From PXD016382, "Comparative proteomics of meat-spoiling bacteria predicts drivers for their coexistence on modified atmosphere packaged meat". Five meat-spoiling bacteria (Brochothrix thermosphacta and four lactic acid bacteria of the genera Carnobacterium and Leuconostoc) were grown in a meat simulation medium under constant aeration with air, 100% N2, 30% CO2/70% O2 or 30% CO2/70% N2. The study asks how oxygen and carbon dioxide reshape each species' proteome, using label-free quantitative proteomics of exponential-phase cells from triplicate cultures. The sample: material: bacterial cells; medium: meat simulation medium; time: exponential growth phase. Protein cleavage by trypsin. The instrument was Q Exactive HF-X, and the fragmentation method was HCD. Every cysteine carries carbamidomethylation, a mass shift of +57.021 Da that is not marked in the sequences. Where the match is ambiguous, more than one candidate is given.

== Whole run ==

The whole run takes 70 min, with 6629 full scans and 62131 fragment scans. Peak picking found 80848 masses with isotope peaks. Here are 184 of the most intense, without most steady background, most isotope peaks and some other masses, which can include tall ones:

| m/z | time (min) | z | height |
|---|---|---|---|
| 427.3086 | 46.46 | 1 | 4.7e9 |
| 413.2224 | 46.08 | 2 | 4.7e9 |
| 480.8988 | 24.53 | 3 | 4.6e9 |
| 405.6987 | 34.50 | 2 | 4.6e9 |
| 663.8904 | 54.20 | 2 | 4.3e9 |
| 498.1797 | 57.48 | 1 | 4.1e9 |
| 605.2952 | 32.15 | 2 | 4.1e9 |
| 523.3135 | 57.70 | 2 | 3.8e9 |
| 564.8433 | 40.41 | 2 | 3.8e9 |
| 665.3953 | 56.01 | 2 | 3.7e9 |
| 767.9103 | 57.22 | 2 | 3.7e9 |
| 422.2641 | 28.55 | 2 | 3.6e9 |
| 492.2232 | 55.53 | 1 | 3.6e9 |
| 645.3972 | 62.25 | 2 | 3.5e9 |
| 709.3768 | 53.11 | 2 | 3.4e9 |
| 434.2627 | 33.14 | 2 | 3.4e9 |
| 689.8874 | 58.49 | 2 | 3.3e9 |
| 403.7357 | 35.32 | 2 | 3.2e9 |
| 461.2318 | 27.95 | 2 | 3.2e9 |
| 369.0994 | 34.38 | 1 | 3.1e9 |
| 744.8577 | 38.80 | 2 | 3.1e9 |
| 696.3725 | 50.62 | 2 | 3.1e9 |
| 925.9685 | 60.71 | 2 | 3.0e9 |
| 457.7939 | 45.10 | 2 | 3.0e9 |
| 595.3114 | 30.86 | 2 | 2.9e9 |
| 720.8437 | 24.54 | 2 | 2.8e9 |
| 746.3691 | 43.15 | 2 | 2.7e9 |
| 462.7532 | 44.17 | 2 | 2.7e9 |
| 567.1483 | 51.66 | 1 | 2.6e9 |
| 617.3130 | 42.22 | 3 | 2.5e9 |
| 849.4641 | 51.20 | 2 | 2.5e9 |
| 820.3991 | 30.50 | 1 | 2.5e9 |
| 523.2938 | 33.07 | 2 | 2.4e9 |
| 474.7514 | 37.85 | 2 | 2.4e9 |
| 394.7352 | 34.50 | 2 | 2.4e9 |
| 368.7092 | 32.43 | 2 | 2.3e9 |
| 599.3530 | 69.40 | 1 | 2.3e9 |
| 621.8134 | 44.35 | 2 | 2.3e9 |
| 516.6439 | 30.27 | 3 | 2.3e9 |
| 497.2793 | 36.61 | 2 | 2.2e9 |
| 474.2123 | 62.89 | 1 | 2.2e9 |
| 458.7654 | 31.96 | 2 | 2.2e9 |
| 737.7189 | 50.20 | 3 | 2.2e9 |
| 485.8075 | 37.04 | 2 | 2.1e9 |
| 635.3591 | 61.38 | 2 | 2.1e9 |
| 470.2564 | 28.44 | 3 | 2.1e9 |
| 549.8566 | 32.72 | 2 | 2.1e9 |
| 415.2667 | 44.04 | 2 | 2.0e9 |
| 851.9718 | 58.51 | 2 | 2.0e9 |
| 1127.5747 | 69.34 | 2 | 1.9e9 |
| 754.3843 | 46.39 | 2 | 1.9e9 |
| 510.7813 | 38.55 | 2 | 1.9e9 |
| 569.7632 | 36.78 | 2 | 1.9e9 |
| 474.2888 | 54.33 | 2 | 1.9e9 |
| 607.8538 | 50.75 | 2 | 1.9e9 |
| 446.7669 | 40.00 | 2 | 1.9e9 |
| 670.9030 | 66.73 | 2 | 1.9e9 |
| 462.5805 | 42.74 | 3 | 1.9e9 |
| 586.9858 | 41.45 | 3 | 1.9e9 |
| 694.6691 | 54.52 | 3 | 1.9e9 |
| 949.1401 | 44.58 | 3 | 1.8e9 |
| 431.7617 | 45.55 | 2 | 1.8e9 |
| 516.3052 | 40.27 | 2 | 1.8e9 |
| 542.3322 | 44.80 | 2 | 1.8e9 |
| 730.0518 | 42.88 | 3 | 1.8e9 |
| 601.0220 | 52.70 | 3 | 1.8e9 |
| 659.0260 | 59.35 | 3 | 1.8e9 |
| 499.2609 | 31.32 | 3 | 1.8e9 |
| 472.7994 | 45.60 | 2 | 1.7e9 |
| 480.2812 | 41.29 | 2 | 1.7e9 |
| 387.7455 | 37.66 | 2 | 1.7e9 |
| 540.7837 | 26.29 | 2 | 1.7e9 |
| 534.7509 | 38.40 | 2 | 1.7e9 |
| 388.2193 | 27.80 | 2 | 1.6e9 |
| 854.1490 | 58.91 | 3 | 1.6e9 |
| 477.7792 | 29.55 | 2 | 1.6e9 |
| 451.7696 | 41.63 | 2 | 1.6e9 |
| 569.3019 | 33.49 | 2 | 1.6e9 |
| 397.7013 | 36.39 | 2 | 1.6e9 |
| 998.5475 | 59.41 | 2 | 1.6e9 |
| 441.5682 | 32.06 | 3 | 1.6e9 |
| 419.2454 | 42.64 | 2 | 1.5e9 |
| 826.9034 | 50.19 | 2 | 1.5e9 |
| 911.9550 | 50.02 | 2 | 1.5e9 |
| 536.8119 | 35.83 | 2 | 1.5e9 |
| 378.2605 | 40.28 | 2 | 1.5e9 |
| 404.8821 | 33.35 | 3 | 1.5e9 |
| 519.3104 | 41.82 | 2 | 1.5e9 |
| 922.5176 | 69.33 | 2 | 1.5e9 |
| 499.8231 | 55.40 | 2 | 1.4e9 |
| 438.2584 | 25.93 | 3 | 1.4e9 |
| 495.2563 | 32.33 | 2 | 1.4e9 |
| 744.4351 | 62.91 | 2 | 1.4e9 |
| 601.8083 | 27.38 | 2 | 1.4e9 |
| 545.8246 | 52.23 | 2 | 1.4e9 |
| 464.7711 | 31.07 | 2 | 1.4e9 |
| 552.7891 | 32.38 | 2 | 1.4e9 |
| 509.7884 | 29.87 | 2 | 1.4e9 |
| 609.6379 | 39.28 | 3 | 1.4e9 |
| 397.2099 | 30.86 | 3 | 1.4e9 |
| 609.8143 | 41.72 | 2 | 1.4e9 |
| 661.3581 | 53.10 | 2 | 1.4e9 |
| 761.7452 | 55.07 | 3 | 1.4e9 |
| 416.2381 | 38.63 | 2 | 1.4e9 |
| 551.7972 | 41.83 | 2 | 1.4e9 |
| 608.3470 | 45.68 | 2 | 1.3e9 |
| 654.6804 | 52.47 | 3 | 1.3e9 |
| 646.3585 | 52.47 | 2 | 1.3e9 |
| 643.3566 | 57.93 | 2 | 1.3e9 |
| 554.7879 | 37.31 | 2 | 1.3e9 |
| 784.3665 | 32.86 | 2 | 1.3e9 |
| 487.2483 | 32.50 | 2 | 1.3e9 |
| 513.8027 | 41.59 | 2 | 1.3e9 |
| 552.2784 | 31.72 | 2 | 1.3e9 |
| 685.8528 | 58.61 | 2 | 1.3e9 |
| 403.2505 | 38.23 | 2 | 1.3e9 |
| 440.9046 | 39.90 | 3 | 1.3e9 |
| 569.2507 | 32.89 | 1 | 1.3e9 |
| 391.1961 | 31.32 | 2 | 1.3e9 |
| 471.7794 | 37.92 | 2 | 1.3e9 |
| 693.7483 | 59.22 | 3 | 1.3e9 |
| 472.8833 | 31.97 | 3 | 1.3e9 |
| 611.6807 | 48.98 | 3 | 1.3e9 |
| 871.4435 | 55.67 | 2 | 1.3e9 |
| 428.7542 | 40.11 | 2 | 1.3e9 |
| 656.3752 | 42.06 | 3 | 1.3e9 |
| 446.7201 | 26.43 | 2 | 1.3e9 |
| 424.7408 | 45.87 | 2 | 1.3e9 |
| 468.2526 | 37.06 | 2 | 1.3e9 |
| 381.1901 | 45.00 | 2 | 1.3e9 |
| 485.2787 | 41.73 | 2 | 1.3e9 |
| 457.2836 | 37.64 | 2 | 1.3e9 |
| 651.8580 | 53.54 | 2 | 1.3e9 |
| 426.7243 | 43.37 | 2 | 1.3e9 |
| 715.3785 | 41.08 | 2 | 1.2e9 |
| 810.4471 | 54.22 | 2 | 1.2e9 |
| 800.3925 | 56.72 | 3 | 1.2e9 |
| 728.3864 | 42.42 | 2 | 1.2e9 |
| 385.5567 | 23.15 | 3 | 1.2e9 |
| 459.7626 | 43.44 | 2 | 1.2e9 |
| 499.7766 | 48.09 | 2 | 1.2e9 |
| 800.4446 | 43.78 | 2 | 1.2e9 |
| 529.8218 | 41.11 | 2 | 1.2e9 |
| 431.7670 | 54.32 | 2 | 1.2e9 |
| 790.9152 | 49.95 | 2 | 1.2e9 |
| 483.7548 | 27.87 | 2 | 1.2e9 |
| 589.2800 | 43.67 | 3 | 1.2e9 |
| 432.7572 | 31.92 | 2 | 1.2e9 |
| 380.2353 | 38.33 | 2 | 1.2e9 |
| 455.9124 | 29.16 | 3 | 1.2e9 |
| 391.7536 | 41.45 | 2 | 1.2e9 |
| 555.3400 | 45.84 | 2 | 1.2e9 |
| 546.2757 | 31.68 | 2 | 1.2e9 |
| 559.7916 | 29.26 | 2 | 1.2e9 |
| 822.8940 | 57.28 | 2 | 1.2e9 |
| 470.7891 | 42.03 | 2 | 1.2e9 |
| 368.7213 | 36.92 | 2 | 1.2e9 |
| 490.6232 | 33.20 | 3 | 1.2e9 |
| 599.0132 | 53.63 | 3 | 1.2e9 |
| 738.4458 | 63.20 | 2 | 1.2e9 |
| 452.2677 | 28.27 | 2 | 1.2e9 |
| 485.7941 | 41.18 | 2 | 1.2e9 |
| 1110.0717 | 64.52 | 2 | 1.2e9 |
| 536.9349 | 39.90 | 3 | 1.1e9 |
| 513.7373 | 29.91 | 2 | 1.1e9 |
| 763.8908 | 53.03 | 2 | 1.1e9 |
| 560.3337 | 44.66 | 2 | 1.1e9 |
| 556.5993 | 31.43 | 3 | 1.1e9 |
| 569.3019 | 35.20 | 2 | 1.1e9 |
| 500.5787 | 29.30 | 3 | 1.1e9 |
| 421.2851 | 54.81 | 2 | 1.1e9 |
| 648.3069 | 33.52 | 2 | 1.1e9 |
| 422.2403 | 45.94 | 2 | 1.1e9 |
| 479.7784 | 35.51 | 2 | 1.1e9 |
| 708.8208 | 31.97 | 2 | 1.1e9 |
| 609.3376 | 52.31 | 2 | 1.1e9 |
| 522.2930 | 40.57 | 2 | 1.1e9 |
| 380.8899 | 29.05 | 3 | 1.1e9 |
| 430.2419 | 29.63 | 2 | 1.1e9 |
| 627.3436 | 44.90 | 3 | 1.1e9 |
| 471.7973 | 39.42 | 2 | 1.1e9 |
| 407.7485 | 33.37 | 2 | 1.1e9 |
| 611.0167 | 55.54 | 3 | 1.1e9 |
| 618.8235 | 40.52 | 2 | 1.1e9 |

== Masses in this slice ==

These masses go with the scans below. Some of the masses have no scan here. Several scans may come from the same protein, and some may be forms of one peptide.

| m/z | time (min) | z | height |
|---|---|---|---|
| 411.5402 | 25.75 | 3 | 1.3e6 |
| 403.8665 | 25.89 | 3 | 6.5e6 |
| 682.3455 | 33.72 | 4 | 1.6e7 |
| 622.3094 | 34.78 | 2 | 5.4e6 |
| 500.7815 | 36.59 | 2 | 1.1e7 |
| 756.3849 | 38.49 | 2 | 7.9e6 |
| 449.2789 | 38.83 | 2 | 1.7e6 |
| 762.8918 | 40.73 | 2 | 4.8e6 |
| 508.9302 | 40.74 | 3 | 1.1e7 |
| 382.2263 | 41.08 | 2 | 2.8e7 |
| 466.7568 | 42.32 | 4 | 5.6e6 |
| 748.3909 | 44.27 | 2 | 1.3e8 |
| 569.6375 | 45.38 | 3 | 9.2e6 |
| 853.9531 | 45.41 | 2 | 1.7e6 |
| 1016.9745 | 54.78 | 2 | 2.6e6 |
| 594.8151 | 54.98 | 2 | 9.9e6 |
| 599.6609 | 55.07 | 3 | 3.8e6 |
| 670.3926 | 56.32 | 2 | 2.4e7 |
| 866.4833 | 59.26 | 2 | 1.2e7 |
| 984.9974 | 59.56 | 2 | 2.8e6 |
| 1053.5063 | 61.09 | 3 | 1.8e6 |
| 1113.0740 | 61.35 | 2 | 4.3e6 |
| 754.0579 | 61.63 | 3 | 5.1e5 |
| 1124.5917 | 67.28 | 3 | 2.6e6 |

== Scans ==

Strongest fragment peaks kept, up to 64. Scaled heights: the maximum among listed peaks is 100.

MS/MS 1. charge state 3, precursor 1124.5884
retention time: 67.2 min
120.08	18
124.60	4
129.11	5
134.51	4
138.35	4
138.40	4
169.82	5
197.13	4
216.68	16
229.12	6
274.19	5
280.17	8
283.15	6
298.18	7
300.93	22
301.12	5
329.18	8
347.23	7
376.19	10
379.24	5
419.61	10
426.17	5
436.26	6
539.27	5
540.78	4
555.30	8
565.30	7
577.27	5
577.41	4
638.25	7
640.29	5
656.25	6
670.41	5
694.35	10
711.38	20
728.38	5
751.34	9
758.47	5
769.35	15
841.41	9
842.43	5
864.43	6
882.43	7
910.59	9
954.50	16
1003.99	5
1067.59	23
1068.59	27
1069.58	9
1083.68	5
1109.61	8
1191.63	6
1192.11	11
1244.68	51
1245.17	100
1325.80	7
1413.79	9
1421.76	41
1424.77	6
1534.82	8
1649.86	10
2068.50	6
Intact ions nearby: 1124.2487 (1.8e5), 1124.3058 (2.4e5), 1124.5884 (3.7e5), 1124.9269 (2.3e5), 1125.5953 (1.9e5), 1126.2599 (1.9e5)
Suggested sequence: IDFYTELPPQIEEFIIPGGTPVASQLHMAR at M+2
Estimated confidence: low
Other possibilities: IDFYTELPPQ[Deamidated]IEEFIIPGGTPVASQLHMAR at M+1, low
Either deamidation, or the instrument picked a heavier isotope.
Protein: Corrinoid adenosyltransferase (RAK27_04025, A0AAW9JQP6)
Labelled peaks under the best match:
immonium F: 120.08
b2: 229.12
int TPV-H2O: 280.17
int TPV: 298.18
int SQL: 329.18
b3: 376.19
int DFY: 426.17
int LPPQ: 436.26
y10++: 555.30
b5: 640.29
int PPQIEE: 694.35
y14++: 711.38
b6-H2O: 751.34
b6: 769.35
y7: 842.43
b7-H2O: 864.43
b7: 882.43
y10: 1109.61
y23++: 1244.68
y23++ 13C: 1245.17
y14: 1421.76
y15: 1534.82

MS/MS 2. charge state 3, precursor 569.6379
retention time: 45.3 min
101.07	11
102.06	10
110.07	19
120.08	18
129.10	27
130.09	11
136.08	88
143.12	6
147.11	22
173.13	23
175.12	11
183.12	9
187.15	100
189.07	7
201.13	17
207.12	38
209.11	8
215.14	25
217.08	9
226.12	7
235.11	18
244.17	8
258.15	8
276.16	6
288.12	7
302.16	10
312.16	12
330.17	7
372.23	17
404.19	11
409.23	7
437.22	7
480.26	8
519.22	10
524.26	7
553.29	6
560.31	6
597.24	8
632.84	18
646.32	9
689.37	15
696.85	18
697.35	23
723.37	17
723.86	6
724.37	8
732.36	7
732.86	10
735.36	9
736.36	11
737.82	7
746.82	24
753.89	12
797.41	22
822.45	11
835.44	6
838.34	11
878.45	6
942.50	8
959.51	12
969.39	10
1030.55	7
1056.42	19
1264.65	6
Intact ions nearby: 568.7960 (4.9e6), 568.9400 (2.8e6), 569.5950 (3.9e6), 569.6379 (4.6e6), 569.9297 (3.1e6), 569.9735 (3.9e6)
Suggested sequence: LSEISFAHVYTSPQK
Estimated confidence: very high
Other possibilities: none
Protein: Histidine phosphatase family protein (RAK27_15150, A0AAW9JXI5)
Labelled peaks:
immonium Q: 101.07
immonium E: 102.06
immonium H: 110.07
immonium F: 120.08
y1-H2O: 129.10
y1-NH3: 130.09
immonium Y: 136.08
y1: 147.11
a2: 173.13
b2-H2O: 183.12
b2: 201.13
y2-NH3: 258.15
b3-H2O: 312.16
b3: 330.17
y3: 372.23
y8++: 480.26
y5: 560.31
y12++: 689.37
y6: 723.37
y13++: 753.89
y14++: 797.41
y7: 822.45
y8: 959.51
y9: 1030.55
y11: 1264.65

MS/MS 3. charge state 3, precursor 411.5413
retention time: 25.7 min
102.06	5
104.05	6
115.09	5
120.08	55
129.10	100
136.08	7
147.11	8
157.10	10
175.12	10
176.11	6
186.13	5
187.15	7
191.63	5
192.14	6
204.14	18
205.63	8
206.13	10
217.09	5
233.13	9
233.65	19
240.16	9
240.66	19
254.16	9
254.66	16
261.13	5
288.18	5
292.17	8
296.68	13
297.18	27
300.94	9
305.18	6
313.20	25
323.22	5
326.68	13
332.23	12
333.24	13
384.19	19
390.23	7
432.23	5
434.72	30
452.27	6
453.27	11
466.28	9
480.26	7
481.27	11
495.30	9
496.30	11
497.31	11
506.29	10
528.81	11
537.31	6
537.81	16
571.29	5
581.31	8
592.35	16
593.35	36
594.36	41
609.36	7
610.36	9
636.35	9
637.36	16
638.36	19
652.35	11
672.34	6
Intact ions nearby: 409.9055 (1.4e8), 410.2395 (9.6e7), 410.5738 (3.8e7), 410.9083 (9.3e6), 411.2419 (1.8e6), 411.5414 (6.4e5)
Suggested sequence: unknown

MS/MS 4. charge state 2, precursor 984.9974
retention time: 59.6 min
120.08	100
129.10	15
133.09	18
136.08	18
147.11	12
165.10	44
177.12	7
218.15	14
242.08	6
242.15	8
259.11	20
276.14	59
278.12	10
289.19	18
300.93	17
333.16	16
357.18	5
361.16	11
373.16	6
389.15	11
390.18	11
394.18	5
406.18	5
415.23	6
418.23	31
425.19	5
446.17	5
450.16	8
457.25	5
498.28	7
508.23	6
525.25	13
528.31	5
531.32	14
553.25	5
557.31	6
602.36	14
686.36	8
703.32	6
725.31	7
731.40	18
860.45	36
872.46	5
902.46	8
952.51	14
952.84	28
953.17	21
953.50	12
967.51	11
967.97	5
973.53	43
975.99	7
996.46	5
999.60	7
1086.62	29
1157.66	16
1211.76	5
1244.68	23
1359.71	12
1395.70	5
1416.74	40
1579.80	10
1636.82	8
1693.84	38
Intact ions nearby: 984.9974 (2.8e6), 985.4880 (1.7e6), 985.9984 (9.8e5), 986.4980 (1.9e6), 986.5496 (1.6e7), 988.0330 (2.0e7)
Suggested sequence: FQGGYGDSALLEEAIEAAK
Estimated confidence: very high
Other possibilities: none
Protein: Histidine phosphatase family protein (RAK27_15150, A0AAW9JXI5)
Labelled peaks:
immonium F: 120.08
y1-H2O: 129.10
immonium Y: 136.08
y1: 147.11
y2: 218.15
b2-NH3: 259.11
b2: 276.14
int GGY: 278.12
y3: 289.19
b3: 333.16
b4-NH3: 373.16
b4: 390.18
int QGGY: 406.18
y4: 418.23
a5: 525.25
y5: 531.32
b5: 553.25
y6: 602.36
b7: 725.31
y7: 731.40
y8: 860.45
y18-H2O++: 902.46
y9: 973.53
precursor-H2O++: 975.99
b10: 996.46
y10: 1086.62
y11: 1157.66
y12: 1244.68
y13: 1359.71
y14: 1416.74
y15: 1579.80
y16: 1636.82
y17: 1693.84

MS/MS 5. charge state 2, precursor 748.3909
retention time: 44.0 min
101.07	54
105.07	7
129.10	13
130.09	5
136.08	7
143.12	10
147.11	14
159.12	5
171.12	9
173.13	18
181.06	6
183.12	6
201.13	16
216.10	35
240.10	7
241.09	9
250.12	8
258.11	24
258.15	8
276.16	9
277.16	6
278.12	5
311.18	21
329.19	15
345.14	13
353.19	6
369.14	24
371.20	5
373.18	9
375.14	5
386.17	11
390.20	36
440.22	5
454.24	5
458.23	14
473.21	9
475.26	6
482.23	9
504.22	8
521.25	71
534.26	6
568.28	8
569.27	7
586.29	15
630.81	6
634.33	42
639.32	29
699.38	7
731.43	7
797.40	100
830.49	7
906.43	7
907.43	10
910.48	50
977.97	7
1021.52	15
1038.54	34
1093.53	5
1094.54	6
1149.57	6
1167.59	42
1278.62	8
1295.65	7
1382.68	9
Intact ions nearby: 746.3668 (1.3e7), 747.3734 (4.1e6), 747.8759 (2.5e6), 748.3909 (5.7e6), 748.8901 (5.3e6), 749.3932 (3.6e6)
Suggested sequence: LSQEQIYIMNEK
Estimated confidence: very high
Other possibilities: none
Protein: ABC transporter permease (RAK27_07315, A0AAW9JY86)
Labelled peaks:
immonium Q: 101.07
y1-H2O: 129.10
y1-NH3: 130.09
immonium Y: 136.08
y1: 147.11
a2: 173.13
b2-H2O: 183.12
b2: 201.13
int SQ: 216.10
int QE-H2O: 240.10
int QE: 258.11
y2-H2O: 258.15
y2: 276.16
int IY: 277.16
b3-H2O: 311.18
b3: 329.19
int SQE: 345.14
int EQI-H2O: 353.19
int EQI: 371.20
y3-NH3: 373.18
int MNE: 375.14
int QEQ: 386.17
y3: 390.20
b4-H2O: 440.22
b4: 458.23
int SQEQ: 473.21
y4-NH3: 504.22
y4: 521.25
int EQIY: 534.26
b5-H2O: 568.28
b5-NH3: 569.27
b5: 586.29
y5: 634.33
y10-H2O++: 639.32
b6: 699.38
y6: 797.40
y7: 910.48
y8-NH3: 1021.52
y8: 1038.54
y9-H2O: 1149.57
y9: 1167.59
y10-NH3: 1278.62
y10: 1295.65
y11: 1382.68

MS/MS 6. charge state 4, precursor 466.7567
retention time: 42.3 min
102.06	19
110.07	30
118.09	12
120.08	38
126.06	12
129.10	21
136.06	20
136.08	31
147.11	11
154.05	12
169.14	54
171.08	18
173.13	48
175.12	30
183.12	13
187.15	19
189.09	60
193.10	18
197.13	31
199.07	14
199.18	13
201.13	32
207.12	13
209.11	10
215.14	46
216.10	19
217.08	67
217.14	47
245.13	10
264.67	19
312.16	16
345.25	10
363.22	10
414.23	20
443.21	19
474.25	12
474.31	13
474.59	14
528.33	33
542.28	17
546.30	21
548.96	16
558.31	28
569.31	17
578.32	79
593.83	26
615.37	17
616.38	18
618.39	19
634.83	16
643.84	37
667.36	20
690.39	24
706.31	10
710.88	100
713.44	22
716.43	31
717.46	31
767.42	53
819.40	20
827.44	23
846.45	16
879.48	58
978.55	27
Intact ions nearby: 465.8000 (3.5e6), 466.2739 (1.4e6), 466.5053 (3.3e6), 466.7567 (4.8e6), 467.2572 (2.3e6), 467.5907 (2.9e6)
Suggested sequence: LSEISFAHVYTSPQKR at M+1
Estimated confidence: very high
Other possibilities: none
Protein: Histidine phosphatase family protein (RAK27_15150, A0AAW9JXI5)
Labelled peaks:
immonium E: 102.06
immonium H: 110.07
immonium F: 120.08
immonium Y: 136.08
a2: 173.13
y1: 175.12
b2-H2O: 183.12
b2: 201.13
y4++: 264.67
b3-H2O: 312.16
int SFAH: 443.21
y12+++: 474.25
y12+++ 13C: 474.59
y4: 528.33
y9++: 558.31
y10++: 593.83
y5: 615.37
y11++: 667.36
y12++: 710.88
y13++: 767.42
y7: 879.48
y8: 978.55

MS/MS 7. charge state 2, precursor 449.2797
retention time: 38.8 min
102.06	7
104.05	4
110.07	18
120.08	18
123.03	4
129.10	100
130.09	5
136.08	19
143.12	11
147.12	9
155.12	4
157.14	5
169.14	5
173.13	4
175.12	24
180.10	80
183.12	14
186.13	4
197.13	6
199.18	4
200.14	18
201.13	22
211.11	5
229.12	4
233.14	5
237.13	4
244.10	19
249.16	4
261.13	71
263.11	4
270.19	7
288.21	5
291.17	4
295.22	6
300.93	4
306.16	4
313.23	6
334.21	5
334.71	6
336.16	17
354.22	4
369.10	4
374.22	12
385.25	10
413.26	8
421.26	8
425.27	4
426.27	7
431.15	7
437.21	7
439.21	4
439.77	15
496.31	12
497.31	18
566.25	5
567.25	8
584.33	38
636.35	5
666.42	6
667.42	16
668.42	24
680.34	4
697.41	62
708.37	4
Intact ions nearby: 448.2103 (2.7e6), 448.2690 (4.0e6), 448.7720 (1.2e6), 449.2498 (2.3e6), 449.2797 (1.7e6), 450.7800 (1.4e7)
Suggested sequence: AKLYFVR at M+1
Estimated confidence: high
Other possibilities: none
Protein: Histidine phosphatase family protein (RAK27_15150, A0AAW9JXI5)
Labelled peaks:
immonium F: 120.08
immonium Y: 136.08
y1: 175.12
b2-NH3: 183.12
b2: 200.14
b3-H2O: 295.22
b3: 313.23
y6++: 413.26
y3: 421.26
y4: 584.33
y5: 697.41

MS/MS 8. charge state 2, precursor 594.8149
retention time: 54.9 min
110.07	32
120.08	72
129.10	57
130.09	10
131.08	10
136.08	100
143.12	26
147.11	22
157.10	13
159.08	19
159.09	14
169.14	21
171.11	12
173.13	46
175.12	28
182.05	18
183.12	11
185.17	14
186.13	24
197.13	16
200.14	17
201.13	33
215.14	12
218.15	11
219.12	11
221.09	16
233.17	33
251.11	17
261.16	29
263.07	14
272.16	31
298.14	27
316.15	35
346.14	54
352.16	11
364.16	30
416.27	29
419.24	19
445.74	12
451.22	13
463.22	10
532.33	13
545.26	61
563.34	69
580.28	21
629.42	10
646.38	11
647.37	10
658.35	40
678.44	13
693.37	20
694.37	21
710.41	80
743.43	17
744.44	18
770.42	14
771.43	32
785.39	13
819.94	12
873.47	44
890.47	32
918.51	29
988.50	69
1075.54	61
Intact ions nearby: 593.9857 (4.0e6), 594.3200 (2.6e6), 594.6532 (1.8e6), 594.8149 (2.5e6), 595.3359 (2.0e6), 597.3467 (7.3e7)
Suggested sequence: LSDYFFAVAR
Estimated confidence: very high
Other possibilities: none
Protein: Corrinoid adenosyltransferase (RAK27_04025, A0AAW9JQP6)
Labelled peaks:
immonium F: 120.08
immonium Y: 136.08
int AV-CO: 143.12
int AV: 171.11
a2: 173.13
y1: 175.12
b2-H2O: 183.12
b2: 201.13
int FA: 219.12
b3-H2O: 298.14
b3: 316.15
y4: 416.27
y5: 563.34
y6: 710.41
y7: 873.47
y8: 988.50
y9: 1075.54
Apparently also in the isolation window: VDHLDIIDDPNIMIR, charge 3, m/z 593.65; its peaks: b3 352.16, b5 580.28, y5 646.38, b6 693.37, y6 743.43

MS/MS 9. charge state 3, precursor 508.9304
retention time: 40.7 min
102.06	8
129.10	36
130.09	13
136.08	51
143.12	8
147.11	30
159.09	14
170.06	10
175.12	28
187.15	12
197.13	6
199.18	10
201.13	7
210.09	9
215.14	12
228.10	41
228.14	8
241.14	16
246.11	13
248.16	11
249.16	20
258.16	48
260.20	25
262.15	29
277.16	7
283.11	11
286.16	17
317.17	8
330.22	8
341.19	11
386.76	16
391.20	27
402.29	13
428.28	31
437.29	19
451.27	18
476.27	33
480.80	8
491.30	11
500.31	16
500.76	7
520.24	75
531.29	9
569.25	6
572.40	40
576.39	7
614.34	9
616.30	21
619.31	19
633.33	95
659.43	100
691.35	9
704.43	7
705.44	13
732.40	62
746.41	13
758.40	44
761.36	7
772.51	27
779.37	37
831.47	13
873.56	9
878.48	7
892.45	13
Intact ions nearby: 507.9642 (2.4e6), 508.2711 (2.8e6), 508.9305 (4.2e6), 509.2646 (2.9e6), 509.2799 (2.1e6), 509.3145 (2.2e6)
Suggested sequence: AKDTAEYIIEESR
Estimated confidence: very high
Other possibilities: none
Protein: Histidine phosphatase family protein (RAK27_15150, A0AAW9JXI5)
Labelled peaks:
immonium E: 102.06
immonium Y: 136.08
y1: 175.12
y2: 262.15
y5++: 317.17
y3: 391.20
y4: 520.24
b6: 616.30
y5: 633.33
y6: 746.41
b7-H2O: 761.36
b7: 779.37
b8: 892.45

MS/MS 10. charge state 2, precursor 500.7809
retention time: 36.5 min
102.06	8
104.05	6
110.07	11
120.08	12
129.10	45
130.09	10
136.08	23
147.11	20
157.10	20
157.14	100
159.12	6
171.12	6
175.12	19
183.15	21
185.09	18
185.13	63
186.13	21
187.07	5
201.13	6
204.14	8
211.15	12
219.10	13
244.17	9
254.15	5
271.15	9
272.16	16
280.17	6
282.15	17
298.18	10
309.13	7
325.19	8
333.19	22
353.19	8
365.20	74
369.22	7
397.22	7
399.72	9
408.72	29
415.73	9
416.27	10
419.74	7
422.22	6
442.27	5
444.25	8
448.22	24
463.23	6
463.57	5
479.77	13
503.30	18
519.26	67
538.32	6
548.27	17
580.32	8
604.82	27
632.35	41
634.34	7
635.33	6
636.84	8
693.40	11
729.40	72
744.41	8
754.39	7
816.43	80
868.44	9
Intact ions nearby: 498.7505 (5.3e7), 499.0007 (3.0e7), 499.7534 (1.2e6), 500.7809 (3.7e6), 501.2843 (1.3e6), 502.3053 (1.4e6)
Suggested sequence: AISPLADSAR
Estimated confidence: very high
Other possibilities: none
Protein: ABC transporter permease (RAK27_07315, A0AAW9JY86)
Labelled peaks:
int SP-CO: 157.10
a2: 157.14
y1: 175.12
int PL-CO: 183.15
int SP: 185.09
b2: 185.13
int AD: 187.07
int IS: 201.13
int PL: 211.15
a3: 244.17
b3-H2O: 254.15
b3: 272.16
int ISP-H2O: 280.17
int ISP: 298.18
y3: 333.19
y7++: 365.20
b4: 369.22
int PLAD: 397.22
y8-H2O++: 399.72
y8++: 408.72
y4: 448.22
y5: 519.26
y6: 632.35
y7: 729.40
y8: 816.43

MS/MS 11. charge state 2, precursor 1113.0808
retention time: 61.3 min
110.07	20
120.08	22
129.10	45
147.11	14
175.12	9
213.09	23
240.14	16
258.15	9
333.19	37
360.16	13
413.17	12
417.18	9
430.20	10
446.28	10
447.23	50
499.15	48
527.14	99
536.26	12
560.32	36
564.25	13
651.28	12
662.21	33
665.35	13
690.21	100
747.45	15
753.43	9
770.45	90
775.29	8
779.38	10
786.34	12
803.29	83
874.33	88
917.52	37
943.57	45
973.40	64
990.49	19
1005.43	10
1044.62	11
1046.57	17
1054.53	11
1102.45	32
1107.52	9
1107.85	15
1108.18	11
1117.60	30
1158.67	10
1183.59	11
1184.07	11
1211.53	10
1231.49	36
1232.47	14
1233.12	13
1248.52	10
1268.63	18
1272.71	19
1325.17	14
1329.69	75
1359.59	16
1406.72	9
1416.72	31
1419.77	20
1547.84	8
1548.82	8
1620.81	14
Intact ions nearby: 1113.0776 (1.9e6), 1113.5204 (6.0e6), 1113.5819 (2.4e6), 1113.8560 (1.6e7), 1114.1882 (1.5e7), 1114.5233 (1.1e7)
Suggested sequence: GDLGTSFQFNNTPVSTLLSAR
Estimated confidence: high
Other possibilities: none
Protein: ABC transporter permease (RAK27_07315, A0AAW9JY86)
Labelled peaks:
immonium F: 120.08
y1: 175.12
a3: 258.15
y4: 446.28
y7: 747.45
y9: 943.57
y10: 1044.62
y11: 1158.67
y12: 1272.71
y13: 1419.77
y14: 1547.84

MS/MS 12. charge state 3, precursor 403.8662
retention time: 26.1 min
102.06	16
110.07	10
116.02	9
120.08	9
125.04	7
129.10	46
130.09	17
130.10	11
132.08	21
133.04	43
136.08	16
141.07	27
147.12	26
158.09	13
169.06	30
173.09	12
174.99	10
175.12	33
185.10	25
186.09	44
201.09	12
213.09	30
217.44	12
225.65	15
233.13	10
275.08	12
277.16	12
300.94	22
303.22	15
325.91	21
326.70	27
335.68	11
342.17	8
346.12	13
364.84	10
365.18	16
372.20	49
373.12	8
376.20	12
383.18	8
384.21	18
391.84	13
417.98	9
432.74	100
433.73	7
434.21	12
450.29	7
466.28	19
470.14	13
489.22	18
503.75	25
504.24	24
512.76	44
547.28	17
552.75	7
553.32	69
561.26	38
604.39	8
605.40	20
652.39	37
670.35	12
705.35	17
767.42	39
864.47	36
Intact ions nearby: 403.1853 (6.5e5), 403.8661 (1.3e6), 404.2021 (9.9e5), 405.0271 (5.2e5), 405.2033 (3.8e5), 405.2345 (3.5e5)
Suggested sequence: ANCPDVSYKR
Estimated confidence: very high
Other possibilities: none
Protein: Corrinoid adenosyltransferase (RAK27_04025, A0AAW9JQP6)
Labelled peaks:
immonium C(cam): 133.04
immonium Y: 136.08
a2: 158.09
b2-NH3: 169.06
y1: 175.12
int PD-CO: 185.10
b2: 186.09
int PD: 213.09
int NC: 275.08
y4++: 277.16
y2: 303.22
y5++: 326.70
y8+++: 342.17
b3: 346.12
int CPD: 373.12
y6++: 384.21
y7++: 432.74
y3: 466.28
y8-H2O++: 503.75
y8-NH3++: 504.24
y8++: 512.76
y4: 553.32
y9-NH3++: 561.26
y5: 652.39
y6: 767.42
y7: 864.47

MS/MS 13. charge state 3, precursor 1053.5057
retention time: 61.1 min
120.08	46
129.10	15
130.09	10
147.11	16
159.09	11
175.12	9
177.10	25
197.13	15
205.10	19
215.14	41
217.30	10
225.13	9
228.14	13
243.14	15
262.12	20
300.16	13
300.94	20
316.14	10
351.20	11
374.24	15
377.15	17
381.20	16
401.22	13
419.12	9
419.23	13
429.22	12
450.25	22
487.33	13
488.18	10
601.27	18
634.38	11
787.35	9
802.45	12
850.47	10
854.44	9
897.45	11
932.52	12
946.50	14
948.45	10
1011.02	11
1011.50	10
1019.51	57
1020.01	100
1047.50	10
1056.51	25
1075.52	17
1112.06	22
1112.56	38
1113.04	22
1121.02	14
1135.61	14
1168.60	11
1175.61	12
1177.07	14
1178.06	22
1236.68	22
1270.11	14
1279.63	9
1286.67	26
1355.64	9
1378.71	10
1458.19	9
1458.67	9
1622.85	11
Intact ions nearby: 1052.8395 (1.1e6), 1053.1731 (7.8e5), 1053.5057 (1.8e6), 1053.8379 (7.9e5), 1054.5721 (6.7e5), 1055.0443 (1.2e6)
Suggested sequence: EIGFGDWEGQPFSYAEENHLEAYINLK at M+2
Estimated confidence: very low
Other possibilities: EIGFGDWEGQ[Deamidated]PFSYAEENHLEAYINLK at M+1, very low; EIGFGDWEGQPFSYAEEN[Deamidated]HLEAYINLK at M+1, very low
Either deamidation, or the instrument picked a heavier isotope.
Protein: Histidine phosphatase family protein (RAK27_15150, A0AAW9JXI5)
Labelled peaks under the best match:
immonium F: 120.08
y1-H2O: 129.10
y1-NH3: 130.09
y1: 147.11
immonium W: 159.09
a2: 215.14
b2-H2O: 225.13
b2: 243.14
int GFG: 262.12
b3: 300.16
y3: 374.24
int GFGD: 377.15
b4-H2O: 429.22
y4: 487.33
b6-H2O: 601.27
b7-H2O: 787.35
y7: 850.47
y15++: 897.45
y17-NH3++: 1011.02
y17++: 1019.51
y17++ 13C: 1020.01
y19++: 1112.06
y19++ 13C: 1112.56
y23++: 1355.64

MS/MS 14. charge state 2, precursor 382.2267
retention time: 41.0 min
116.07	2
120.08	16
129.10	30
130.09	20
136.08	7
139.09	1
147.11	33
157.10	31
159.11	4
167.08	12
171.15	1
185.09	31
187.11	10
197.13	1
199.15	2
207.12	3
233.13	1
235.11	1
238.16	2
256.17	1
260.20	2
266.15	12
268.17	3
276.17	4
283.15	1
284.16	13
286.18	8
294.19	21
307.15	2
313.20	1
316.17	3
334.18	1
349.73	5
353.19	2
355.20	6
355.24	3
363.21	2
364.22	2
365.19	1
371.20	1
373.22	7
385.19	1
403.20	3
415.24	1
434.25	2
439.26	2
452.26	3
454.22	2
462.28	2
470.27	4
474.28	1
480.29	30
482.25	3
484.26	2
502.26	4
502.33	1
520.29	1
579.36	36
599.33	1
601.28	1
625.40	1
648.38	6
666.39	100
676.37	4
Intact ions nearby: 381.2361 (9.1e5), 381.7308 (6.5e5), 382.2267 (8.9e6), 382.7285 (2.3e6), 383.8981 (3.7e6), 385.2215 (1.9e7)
Suggested sequence: unassigned

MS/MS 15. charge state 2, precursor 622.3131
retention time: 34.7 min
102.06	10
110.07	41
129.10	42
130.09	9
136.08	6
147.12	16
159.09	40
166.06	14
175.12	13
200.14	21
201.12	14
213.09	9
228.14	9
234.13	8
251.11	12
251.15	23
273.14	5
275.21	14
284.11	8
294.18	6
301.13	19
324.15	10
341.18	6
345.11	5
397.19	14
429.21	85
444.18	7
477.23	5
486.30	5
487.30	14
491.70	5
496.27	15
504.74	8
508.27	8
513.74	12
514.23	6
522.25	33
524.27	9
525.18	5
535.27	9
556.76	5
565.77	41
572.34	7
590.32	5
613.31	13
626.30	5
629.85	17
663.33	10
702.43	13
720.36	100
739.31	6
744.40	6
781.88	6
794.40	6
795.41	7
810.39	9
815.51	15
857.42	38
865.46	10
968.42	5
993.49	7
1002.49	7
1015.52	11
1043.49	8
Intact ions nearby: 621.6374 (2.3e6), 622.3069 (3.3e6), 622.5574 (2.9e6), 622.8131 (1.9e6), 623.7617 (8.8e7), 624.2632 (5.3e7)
Suggested sequence: ISWHGQSCIR
Estimated confidence: very high
Other possibilities: none
Protein: UPF0173 metal-dependent hydrolase RAK27_06345 (RAK27_06345, A0AAW9K3F8)
Labelled peaks:
immonium H: 110.07
immonium W: 159.09
y1: 175.12
b2: 201.12
int WH: 324.15
y7++: 429.21
a4: 496.27
y8-NH3++: 513.74
y8++: 522.25
b4: 524.27
y4: 535.27
y9-H2O++: 556.76
y9++: 565.77
precursor-H2O++: 613.31
y5: 663.33
y6: 720.36
y7: 857.42
y8: 1043.49

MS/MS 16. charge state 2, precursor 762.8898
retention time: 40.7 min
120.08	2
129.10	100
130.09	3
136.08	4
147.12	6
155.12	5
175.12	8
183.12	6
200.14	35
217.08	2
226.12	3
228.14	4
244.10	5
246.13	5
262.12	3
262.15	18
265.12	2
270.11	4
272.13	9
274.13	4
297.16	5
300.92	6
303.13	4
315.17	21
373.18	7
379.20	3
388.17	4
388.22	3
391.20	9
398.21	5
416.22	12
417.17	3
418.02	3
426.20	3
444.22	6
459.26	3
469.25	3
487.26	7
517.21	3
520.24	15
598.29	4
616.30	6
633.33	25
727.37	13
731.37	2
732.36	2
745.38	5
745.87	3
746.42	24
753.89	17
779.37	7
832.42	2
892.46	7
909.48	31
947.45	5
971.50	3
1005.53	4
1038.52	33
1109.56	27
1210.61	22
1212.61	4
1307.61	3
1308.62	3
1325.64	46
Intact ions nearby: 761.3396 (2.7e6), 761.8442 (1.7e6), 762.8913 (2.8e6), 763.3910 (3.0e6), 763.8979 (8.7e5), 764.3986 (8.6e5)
The same neutral mass as scan 9, at another charge and at about the same time. Recurring here: scan 9's b7, b8, y1, y2, y3, y4, y5 and y6.
Suggested sequence: AKDTAEYIIEESR
Estimated confidence: very high
Other possibilities: none
Protein: Histidine phosphatase family protein (RAK27_15150, A0AAW9JXI5)
Labelled peaks:
immonium Y: 136.08
y1: 175.12
b2-NH3: 183.12
b2: 200.14
int DT: 217.08
y2: 262.15
b3-H2O: 297.16
b3: 315.17
a4: 388.22
y3: 391.20
b4-H2O: 398.21
b4: 416.22
int DTAE: 417.17
a5: 459.26
b5-H2O: 469.25
b5: 487.26
y4: 520.24
b6-H2O: 598.29
b6: 616.30
y5: 633.33
y12++: 727.37
y6: 746.42
precursor-H2O++: 753.89
b7: 779.37
b8: 892.46
y7: 909.48
b9: 1005.53
y8: 1038.52
y9: 1109.56
y10: 1210.61
y11-NH3: 1308.62
y11: 1325.64

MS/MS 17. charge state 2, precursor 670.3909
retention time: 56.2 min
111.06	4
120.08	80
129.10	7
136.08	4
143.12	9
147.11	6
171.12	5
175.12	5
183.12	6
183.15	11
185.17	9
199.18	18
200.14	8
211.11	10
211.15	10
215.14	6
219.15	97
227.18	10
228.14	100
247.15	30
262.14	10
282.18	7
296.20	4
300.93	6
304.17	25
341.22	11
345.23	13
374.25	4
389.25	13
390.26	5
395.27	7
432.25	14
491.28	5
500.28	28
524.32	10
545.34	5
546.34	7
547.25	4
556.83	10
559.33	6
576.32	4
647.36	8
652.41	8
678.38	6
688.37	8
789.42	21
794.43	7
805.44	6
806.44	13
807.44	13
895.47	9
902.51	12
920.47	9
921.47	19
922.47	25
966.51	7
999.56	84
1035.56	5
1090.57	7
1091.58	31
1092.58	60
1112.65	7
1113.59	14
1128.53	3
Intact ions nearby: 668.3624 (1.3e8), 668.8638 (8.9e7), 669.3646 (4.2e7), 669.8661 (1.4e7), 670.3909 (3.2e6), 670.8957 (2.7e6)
Suggested sequence: LNLPLTEVDGLR
Estimated confidence: very high
Other possibilities: none
Protein: Histidine phosphatase family protein (RAK27_15150, A0AAW9JXI5)
Labelled peaks:
y1: 175.12
a2: 200.14
b2-NH3: 211.11
b2: 228.14
b3: 341.22
y3: 345.23
y9-H2O++: 491.28
y9++: 500.28
y10++: 556.83
y5: 559.33
b6: 652.41
y6: 688.37
y7: 789.42
y8: 902.51
y9: 999.56
b10-NH3: 1035.56
y10: 1112.65
Apparently also in the isolation window: IIFATFASNISR, charge 2, m/z 670.38; its peaks: b2 227.18, b3 374.25, y5 576.32, y6 647.36, y7 794.43, y8 895.47, y9 966.51

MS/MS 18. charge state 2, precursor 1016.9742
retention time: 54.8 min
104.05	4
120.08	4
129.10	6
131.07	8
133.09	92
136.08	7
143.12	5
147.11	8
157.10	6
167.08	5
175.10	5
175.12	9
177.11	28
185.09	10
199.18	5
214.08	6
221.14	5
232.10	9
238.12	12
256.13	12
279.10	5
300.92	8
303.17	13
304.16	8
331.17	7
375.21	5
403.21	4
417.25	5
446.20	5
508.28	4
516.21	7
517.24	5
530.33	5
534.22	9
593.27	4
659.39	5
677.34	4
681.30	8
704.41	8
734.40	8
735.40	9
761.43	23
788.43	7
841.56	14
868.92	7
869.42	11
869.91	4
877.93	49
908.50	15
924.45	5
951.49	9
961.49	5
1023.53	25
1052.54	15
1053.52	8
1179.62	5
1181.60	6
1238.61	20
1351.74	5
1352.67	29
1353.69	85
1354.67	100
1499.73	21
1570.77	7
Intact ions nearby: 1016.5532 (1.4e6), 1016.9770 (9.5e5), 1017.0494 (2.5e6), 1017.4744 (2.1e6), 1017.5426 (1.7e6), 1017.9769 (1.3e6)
Suggested sequence: YDPSAFNGETYEELIER
Estimated confidence: very high
Other possibilities: none
Protein: Histidine phosphatase family protein (RAK27_15150, A0AAW9JXI5)
Labelled peaks:
immonium F: 120.08
immonium Y: 136.08
y1: 175.12
int PSA-H2O: 238.12
int PSA: 256.13
b2: 279.10
y2: 304.16
int PSAF: 403.21
y3: 417.25
b5-H2O: 516.21
int PSAFN: 517.24
y4: 530.33
b5: 534.22
y5: 659.39
b6: 681.30
y6: 788.43
y15-H2O++: 868.92
y15-NH3++: 869.42
y15++: 877.93
y7: 951.49
y8: 1052.54
y9: 1181.60
y10: 1238.61
y12: 1499.73
y13: 1570.77

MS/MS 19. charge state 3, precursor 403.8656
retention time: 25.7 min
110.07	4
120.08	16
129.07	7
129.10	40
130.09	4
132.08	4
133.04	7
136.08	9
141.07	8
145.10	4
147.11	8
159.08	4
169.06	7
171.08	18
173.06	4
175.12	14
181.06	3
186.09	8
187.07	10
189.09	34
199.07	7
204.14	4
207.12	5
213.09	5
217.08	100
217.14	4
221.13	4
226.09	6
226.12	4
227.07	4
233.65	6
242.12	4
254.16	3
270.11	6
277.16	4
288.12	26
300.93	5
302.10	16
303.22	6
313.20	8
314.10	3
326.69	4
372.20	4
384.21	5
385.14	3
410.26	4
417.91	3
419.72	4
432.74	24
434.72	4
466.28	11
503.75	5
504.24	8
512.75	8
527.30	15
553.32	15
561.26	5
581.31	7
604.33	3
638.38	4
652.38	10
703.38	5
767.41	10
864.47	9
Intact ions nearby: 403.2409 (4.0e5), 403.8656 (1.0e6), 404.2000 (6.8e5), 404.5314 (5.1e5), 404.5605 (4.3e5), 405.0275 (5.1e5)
Same precursor as scan 12 and at about the same time. Recurring here: scan 12's y3, y4, y4++, y5, y6, y7, y7++ and y8++.
Suggested sequence: ANCPDVSYKR
Estimated confidence: very high
Other possibilities: none
Protein: Corrinoid adenosyltransferase (RAK27_04025, A0AAW9JQP6)
Labelled peaks:
immonium C(cam): 133.04
immonium Y: 136.08
b2-NH3: 169.06
y1: 175.12
b2: 186.09
y3++: 233.65
y4++: 277.16
y2: 303.22
y7++: 432.74
y3: 466.28
y8-H2O++: 503.75
y8-NH3++: 504.24
y8++: 512.75
y4: 553.32
y9-NH3++: 561.26
y5: 652.38
y6: 767.41
y7: 864.47

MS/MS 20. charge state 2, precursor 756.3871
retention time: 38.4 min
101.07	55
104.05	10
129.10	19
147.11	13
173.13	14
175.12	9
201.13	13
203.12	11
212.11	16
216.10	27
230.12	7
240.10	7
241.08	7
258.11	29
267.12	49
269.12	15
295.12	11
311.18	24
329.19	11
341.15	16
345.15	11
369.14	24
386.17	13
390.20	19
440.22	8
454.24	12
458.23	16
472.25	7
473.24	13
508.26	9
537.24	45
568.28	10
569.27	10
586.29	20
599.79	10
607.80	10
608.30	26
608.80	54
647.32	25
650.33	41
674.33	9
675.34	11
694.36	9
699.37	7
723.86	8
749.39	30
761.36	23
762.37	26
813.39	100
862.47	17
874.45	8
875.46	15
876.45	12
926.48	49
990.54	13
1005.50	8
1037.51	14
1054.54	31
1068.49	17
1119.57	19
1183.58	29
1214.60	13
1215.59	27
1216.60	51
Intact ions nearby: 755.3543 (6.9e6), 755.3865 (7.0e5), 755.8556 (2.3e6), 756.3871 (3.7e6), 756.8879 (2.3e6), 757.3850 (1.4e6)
Against scan 5, the neutral mass is about 15.99 Da heavier. The peaks in common include that scan's b2, b3, b4, b5, b6, y1 and y3. Shifted by that mass: scan 5's y4 to 537.24, y5 to 650.33, y6 to 813.39, y7 to 926.48, y8 to 1054.54.
Suggested sequence: LSQEQIYIM[Oxidation]NEK
Estimated confidence: very high
Other possibilities: none
Protein: ABC transporter permease (RAK27_07315, A0AAW9JY86)
Labelled peaks:
immonium Q: 101.07
immonium M: 104.05
y1-H2O: 129.10
y1: 147.11
a2: 173.13
b2: 201.13
b3-H2O: 311.18
b3: 329.19
int SQE: 345.15
int QEQ: 386.17
y3: 390.20
b4-H2O: 440.22
b4: 458.23
y4-CH4SO: 473.24
y4: 537.24
b5-H2O: 568.28
b5-NH3: 569.27
b5: 586.29
y10-H2O++: 647.32
y5: 650.33
b6: 699.37
y6-CH4SO: 749.39
y6: 813.39
y7: 926.48
y8-CH4SO: 990.54
y8-NH3: 1037.51
y8: 1054.54
y9: 1183.58
Apparently also in the isolation window: M[Oxidation]FPNELSGGEQQR, charge 2, m/z 754.85; its peaks: y1 175.12, b2 295.12, y6 674.33, y7 761.36, y8 874.45, y11 1214.60

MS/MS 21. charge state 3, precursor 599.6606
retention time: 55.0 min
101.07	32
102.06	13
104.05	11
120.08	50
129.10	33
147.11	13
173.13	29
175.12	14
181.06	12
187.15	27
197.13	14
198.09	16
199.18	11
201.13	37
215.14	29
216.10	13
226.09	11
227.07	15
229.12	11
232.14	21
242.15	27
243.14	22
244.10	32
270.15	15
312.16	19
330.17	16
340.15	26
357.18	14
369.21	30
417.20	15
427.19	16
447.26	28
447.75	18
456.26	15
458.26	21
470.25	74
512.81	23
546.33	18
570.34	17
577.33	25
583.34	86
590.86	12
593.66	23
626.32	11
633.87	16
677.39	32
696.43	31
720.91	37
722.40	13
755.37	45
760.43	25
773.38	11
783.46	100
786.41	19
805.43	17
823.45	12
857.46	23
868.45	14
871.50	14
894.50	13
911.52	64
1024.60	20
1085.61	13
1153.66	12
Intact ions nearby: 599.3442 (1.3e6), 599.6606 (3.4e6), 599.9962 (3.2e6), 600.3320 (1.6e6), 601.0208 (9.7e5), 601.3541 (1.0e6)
Suggested sequence: QDLSSLEIQSILTHGR
Estimated confidence: very high
Other possibilities: none
Protein: DNA-directed RNA polymerase subunit alpha C-terminal domain-containing protein (RAK27_13110, A0AAW9K770)
Labelled peaks:
a1: 101.07
immonium E: 102.06
int LS-CO: 173.13
y1: 175.12
int LT-CO: 187.15
int LT-H2O: 197.13
int LS: 201.13
int LT: 215.14
a2: 216.10
b2-H2O: 226.09
b2-NH3: 227.07
int DL: 229.12
y2: 232.14
int IQ: 242.15
int LE: 243.14
b2: 244.10
int SLE-H2O: 312.16
int SLE: 330.17
b3-NH3: 340.15
b3: 357.18
y3: 369.21
int SSLE: 417.20
b4-NH3: 427.19
y8-H2O++: 447.26
y8-NH3++: 447.75
y8++: 456.26
y4: 470.25
y9++: 512.81
y10++: 577.33
y5: 583.34
precursor-H2O+++: 593.66
b6-H2O: 626.32
y11++: 633.87
y12++: 677.39
y6: 696.43
y13++: 720.91
b7-H2O: 755.37
b7: 773.38
y7: 783.46
b8-H2O: 868.45
y8-NH3: 894.50
y8: 911.52
y9: 1024.60

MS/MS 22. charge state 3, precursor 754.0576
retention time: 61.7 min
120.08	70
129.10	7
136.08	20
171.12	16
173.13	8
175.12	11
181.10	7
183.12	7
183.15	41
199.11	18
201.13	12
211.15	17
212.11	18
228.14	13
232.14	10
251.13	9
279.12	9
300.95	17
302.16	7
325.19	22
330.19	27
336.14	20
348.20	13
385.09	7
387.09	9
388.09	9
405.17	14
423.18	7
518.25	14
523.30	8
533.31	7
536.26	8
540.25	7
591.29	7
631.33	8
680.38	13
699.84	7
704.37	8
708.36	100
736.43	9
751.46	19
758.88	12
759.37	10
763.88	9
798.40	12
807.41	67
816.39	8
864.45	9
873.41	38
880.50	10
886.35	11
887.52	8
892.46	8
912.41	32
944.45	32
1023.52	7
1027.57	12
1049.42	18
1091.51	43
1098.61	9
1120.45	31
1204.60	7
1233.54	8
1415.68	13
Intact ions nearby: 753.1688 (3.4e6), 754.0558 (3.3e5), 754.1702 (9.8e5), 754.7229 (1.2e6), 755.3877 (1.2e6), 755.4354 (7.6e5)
Suggested sequence: no peptide assigned

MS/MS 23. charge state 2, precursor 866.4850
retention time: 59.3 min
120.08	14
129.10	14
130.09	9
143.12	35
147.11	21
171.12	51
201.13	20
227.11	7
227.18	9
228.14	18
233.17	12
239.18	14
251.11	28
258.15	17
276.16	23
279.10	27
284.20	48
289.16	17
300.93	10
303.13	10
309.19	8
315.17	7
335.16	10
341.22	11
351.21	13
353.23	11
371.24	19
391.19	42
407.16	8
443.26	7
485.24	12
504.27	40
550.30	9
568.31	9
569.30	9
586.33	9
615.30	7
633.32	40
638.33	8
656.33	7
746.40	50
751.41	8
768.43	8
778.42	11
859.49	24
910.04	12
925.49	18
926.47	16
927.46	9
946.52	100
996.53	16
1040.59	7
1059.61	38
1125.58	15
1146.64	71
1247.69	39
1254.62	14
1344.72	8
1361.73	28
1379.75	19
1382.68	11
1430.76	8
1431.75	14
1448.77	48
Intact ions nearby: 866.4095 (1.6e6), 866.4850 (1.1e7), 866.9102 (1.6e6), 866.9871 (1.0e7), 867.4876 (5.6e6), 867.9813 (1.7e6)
Suggested sequence: GLLSNTSISILEIDEK
Estimated confidence: very high
Other possibilities: none
Protein: Histidine phosphatase family protein (RAK27_15150, A0AAW9JXI5)
Labelled peaks:
y1-H2O: 129.10
y1-NH3: 130.09
a2: 143.12
y1: 147.11
b2: 171.12
int LS: 201.13
int LL: 227.18
y2-H2O: 258.15
y2: 276.16
b3: 284.20
int SNT: 303.13
int LSN: 315.17
b4-H2O: 353.23
b4: 371.24
y3: 391.19
int SILE: 443.26
y4: 504.27
b6-H2O: 568.31
b6-NH3: 569.30
b6: 586.33
y5: 633.32
b7-NH3: 656.33
y6: 746.40
b8-H2O: 768.43
y7: 859.49
y8: 946.52
y9: 1059.61
y10: 1146.64
y11: 1247.69
y12: 1361.73
y13-H2O: 1430.76
y13-NH3: 1431.75
y13: 1448.77
Apparently also in the isolation window: DYAGAEEAFNEALGFK, charge 2, m/z 866.41; its peaks: b2 279.10, y3 351.21, b4 407.16, y7 778.42, y8 925.49, y9 996.53, y10 1125.58, y11 1254.62, y13 1382.68

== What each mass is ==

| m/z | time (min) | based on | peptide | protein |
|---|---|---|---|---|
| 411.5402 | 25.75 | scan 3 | not assigned | - |
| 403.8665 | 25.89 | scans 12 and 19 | ANCPDVSYKR | Corrinoid adenosyltransferase (A0AAW9JQP6) |
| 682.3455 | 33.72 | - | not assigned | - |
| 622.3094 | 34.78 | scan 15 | ISWHGQSCIR | UPF0173 metal-dependent hydrolase RAK27_06345 (A0AAW9K3F8) |
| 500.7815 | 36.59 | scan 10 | AISPLADSAR | ABC transporter permease (A0AAW9JY86) |
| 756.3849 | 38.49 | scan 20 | LSQEQIYIM[Oxidation]NEK | ABC transporter permease (A0AAW9JY86) |
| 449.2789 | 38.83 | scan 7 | AKLYFVR at M+1 | Histidine phosphatase family protein (A0AAW9JXI5) |
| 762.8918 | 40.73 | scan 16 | AKDTAEYIIEESR | Histidine phosphatase family protein (A0AAW9JXI5) |
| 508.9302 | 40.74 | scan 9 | AKDTAEYIIEESR | Histidine phosphatase family protein (A0AAW9JXI5) |
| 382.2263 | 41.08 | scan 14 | not assigned | - |
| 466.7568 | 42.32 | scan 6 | LSEISFAHVYTSPQKR at M+1 | Histidine phosphatase family protein (A0AAW9JXI5) |
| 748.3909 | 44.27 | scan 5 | LSQEQIYIMNEK | ABC transporter permease (A0AAW9JY86) |
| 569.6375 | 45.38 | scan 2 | LSEISFAHVYTSPQK | Histidine phosphatase family protein (A0AAW9JXI5) |
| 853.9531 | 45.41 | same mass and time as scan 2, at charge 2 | LSEISFAHVYTSPQK | Histidine phosphatase family protein (A0AAW9JXI5) |
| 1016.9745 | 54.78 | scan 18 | YDPSAFNGETYEELIER | Histidine phosphatase family protein (A0AAW9JXI5) |
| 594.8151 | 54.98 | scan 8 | LSDYFFAVAR | Corrinoid adenosyltransferase (A0AAW9JQP6) |
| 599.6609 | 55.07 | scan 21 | QDLSSLEIQSILTHGR | DNA-directed RNA polymerase subunit alpha C-terminal domain-containing protein (A0AAW9K770) |
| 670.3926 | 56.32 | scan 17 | LNLPLTEVDGLR | Histidine phosphatase family protein (A0AAW9JXI5) |
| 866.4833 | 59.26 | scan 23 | GLLSNTSISILEIDEK | Histidine phosphatase family protein (A0AAW9JXI5) |
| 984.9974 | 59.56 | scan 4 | FQGGYGDSALLEEAIEAAK | Histidine phosphatase family protein (A0AAW9JXI5) |
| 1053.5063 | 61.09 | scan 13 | EIGFGDWEGQPFSYAEENHLEAYINLK at M+2 (uncertain) | Histidine phosphatase family protein (A0AAW9JXI5) |
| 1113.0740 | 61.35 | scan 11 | GDLGTSFQFNNTPVSTLLSAR | ABC transporter permease (A0AAW9JY86) |
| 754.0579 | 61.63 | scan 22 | not assigned | - |
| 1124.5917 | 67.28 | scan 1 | IDFYTELPPQIEEFIIPGGTPVASQLHMAR at M+2 (uncertain) | Corrinoid adenosyltransferase (A0AAW9JQP6) |

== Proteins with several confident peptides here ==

- Scans 1, 8, 12 and 19: 3 peptides of Corrinoid adenosyltransferase (RAK27_04025, A0AAW9JQP6). These scans cover residues 97-126, 156-165 and 171-180 of its 191 residues.
- Scans 2, 4, 6, 7, 9, 13, 16, 17, 18 and 23: 9 peptides of Histidine phosphatase family protein (RAK27_15150, A0AAW9JXI5). These scans cover residues 2-8, 20-38, 44-111, 117-133 and 178-193 of its 210 residues.
- Scans 5, 10, 11 and 20: 3 peptides of ABC transporter permease (RAK27_07315, A0AAW9JY86). These scans cover residues 44-55, 76-96 and 184-193 of its 313 residues.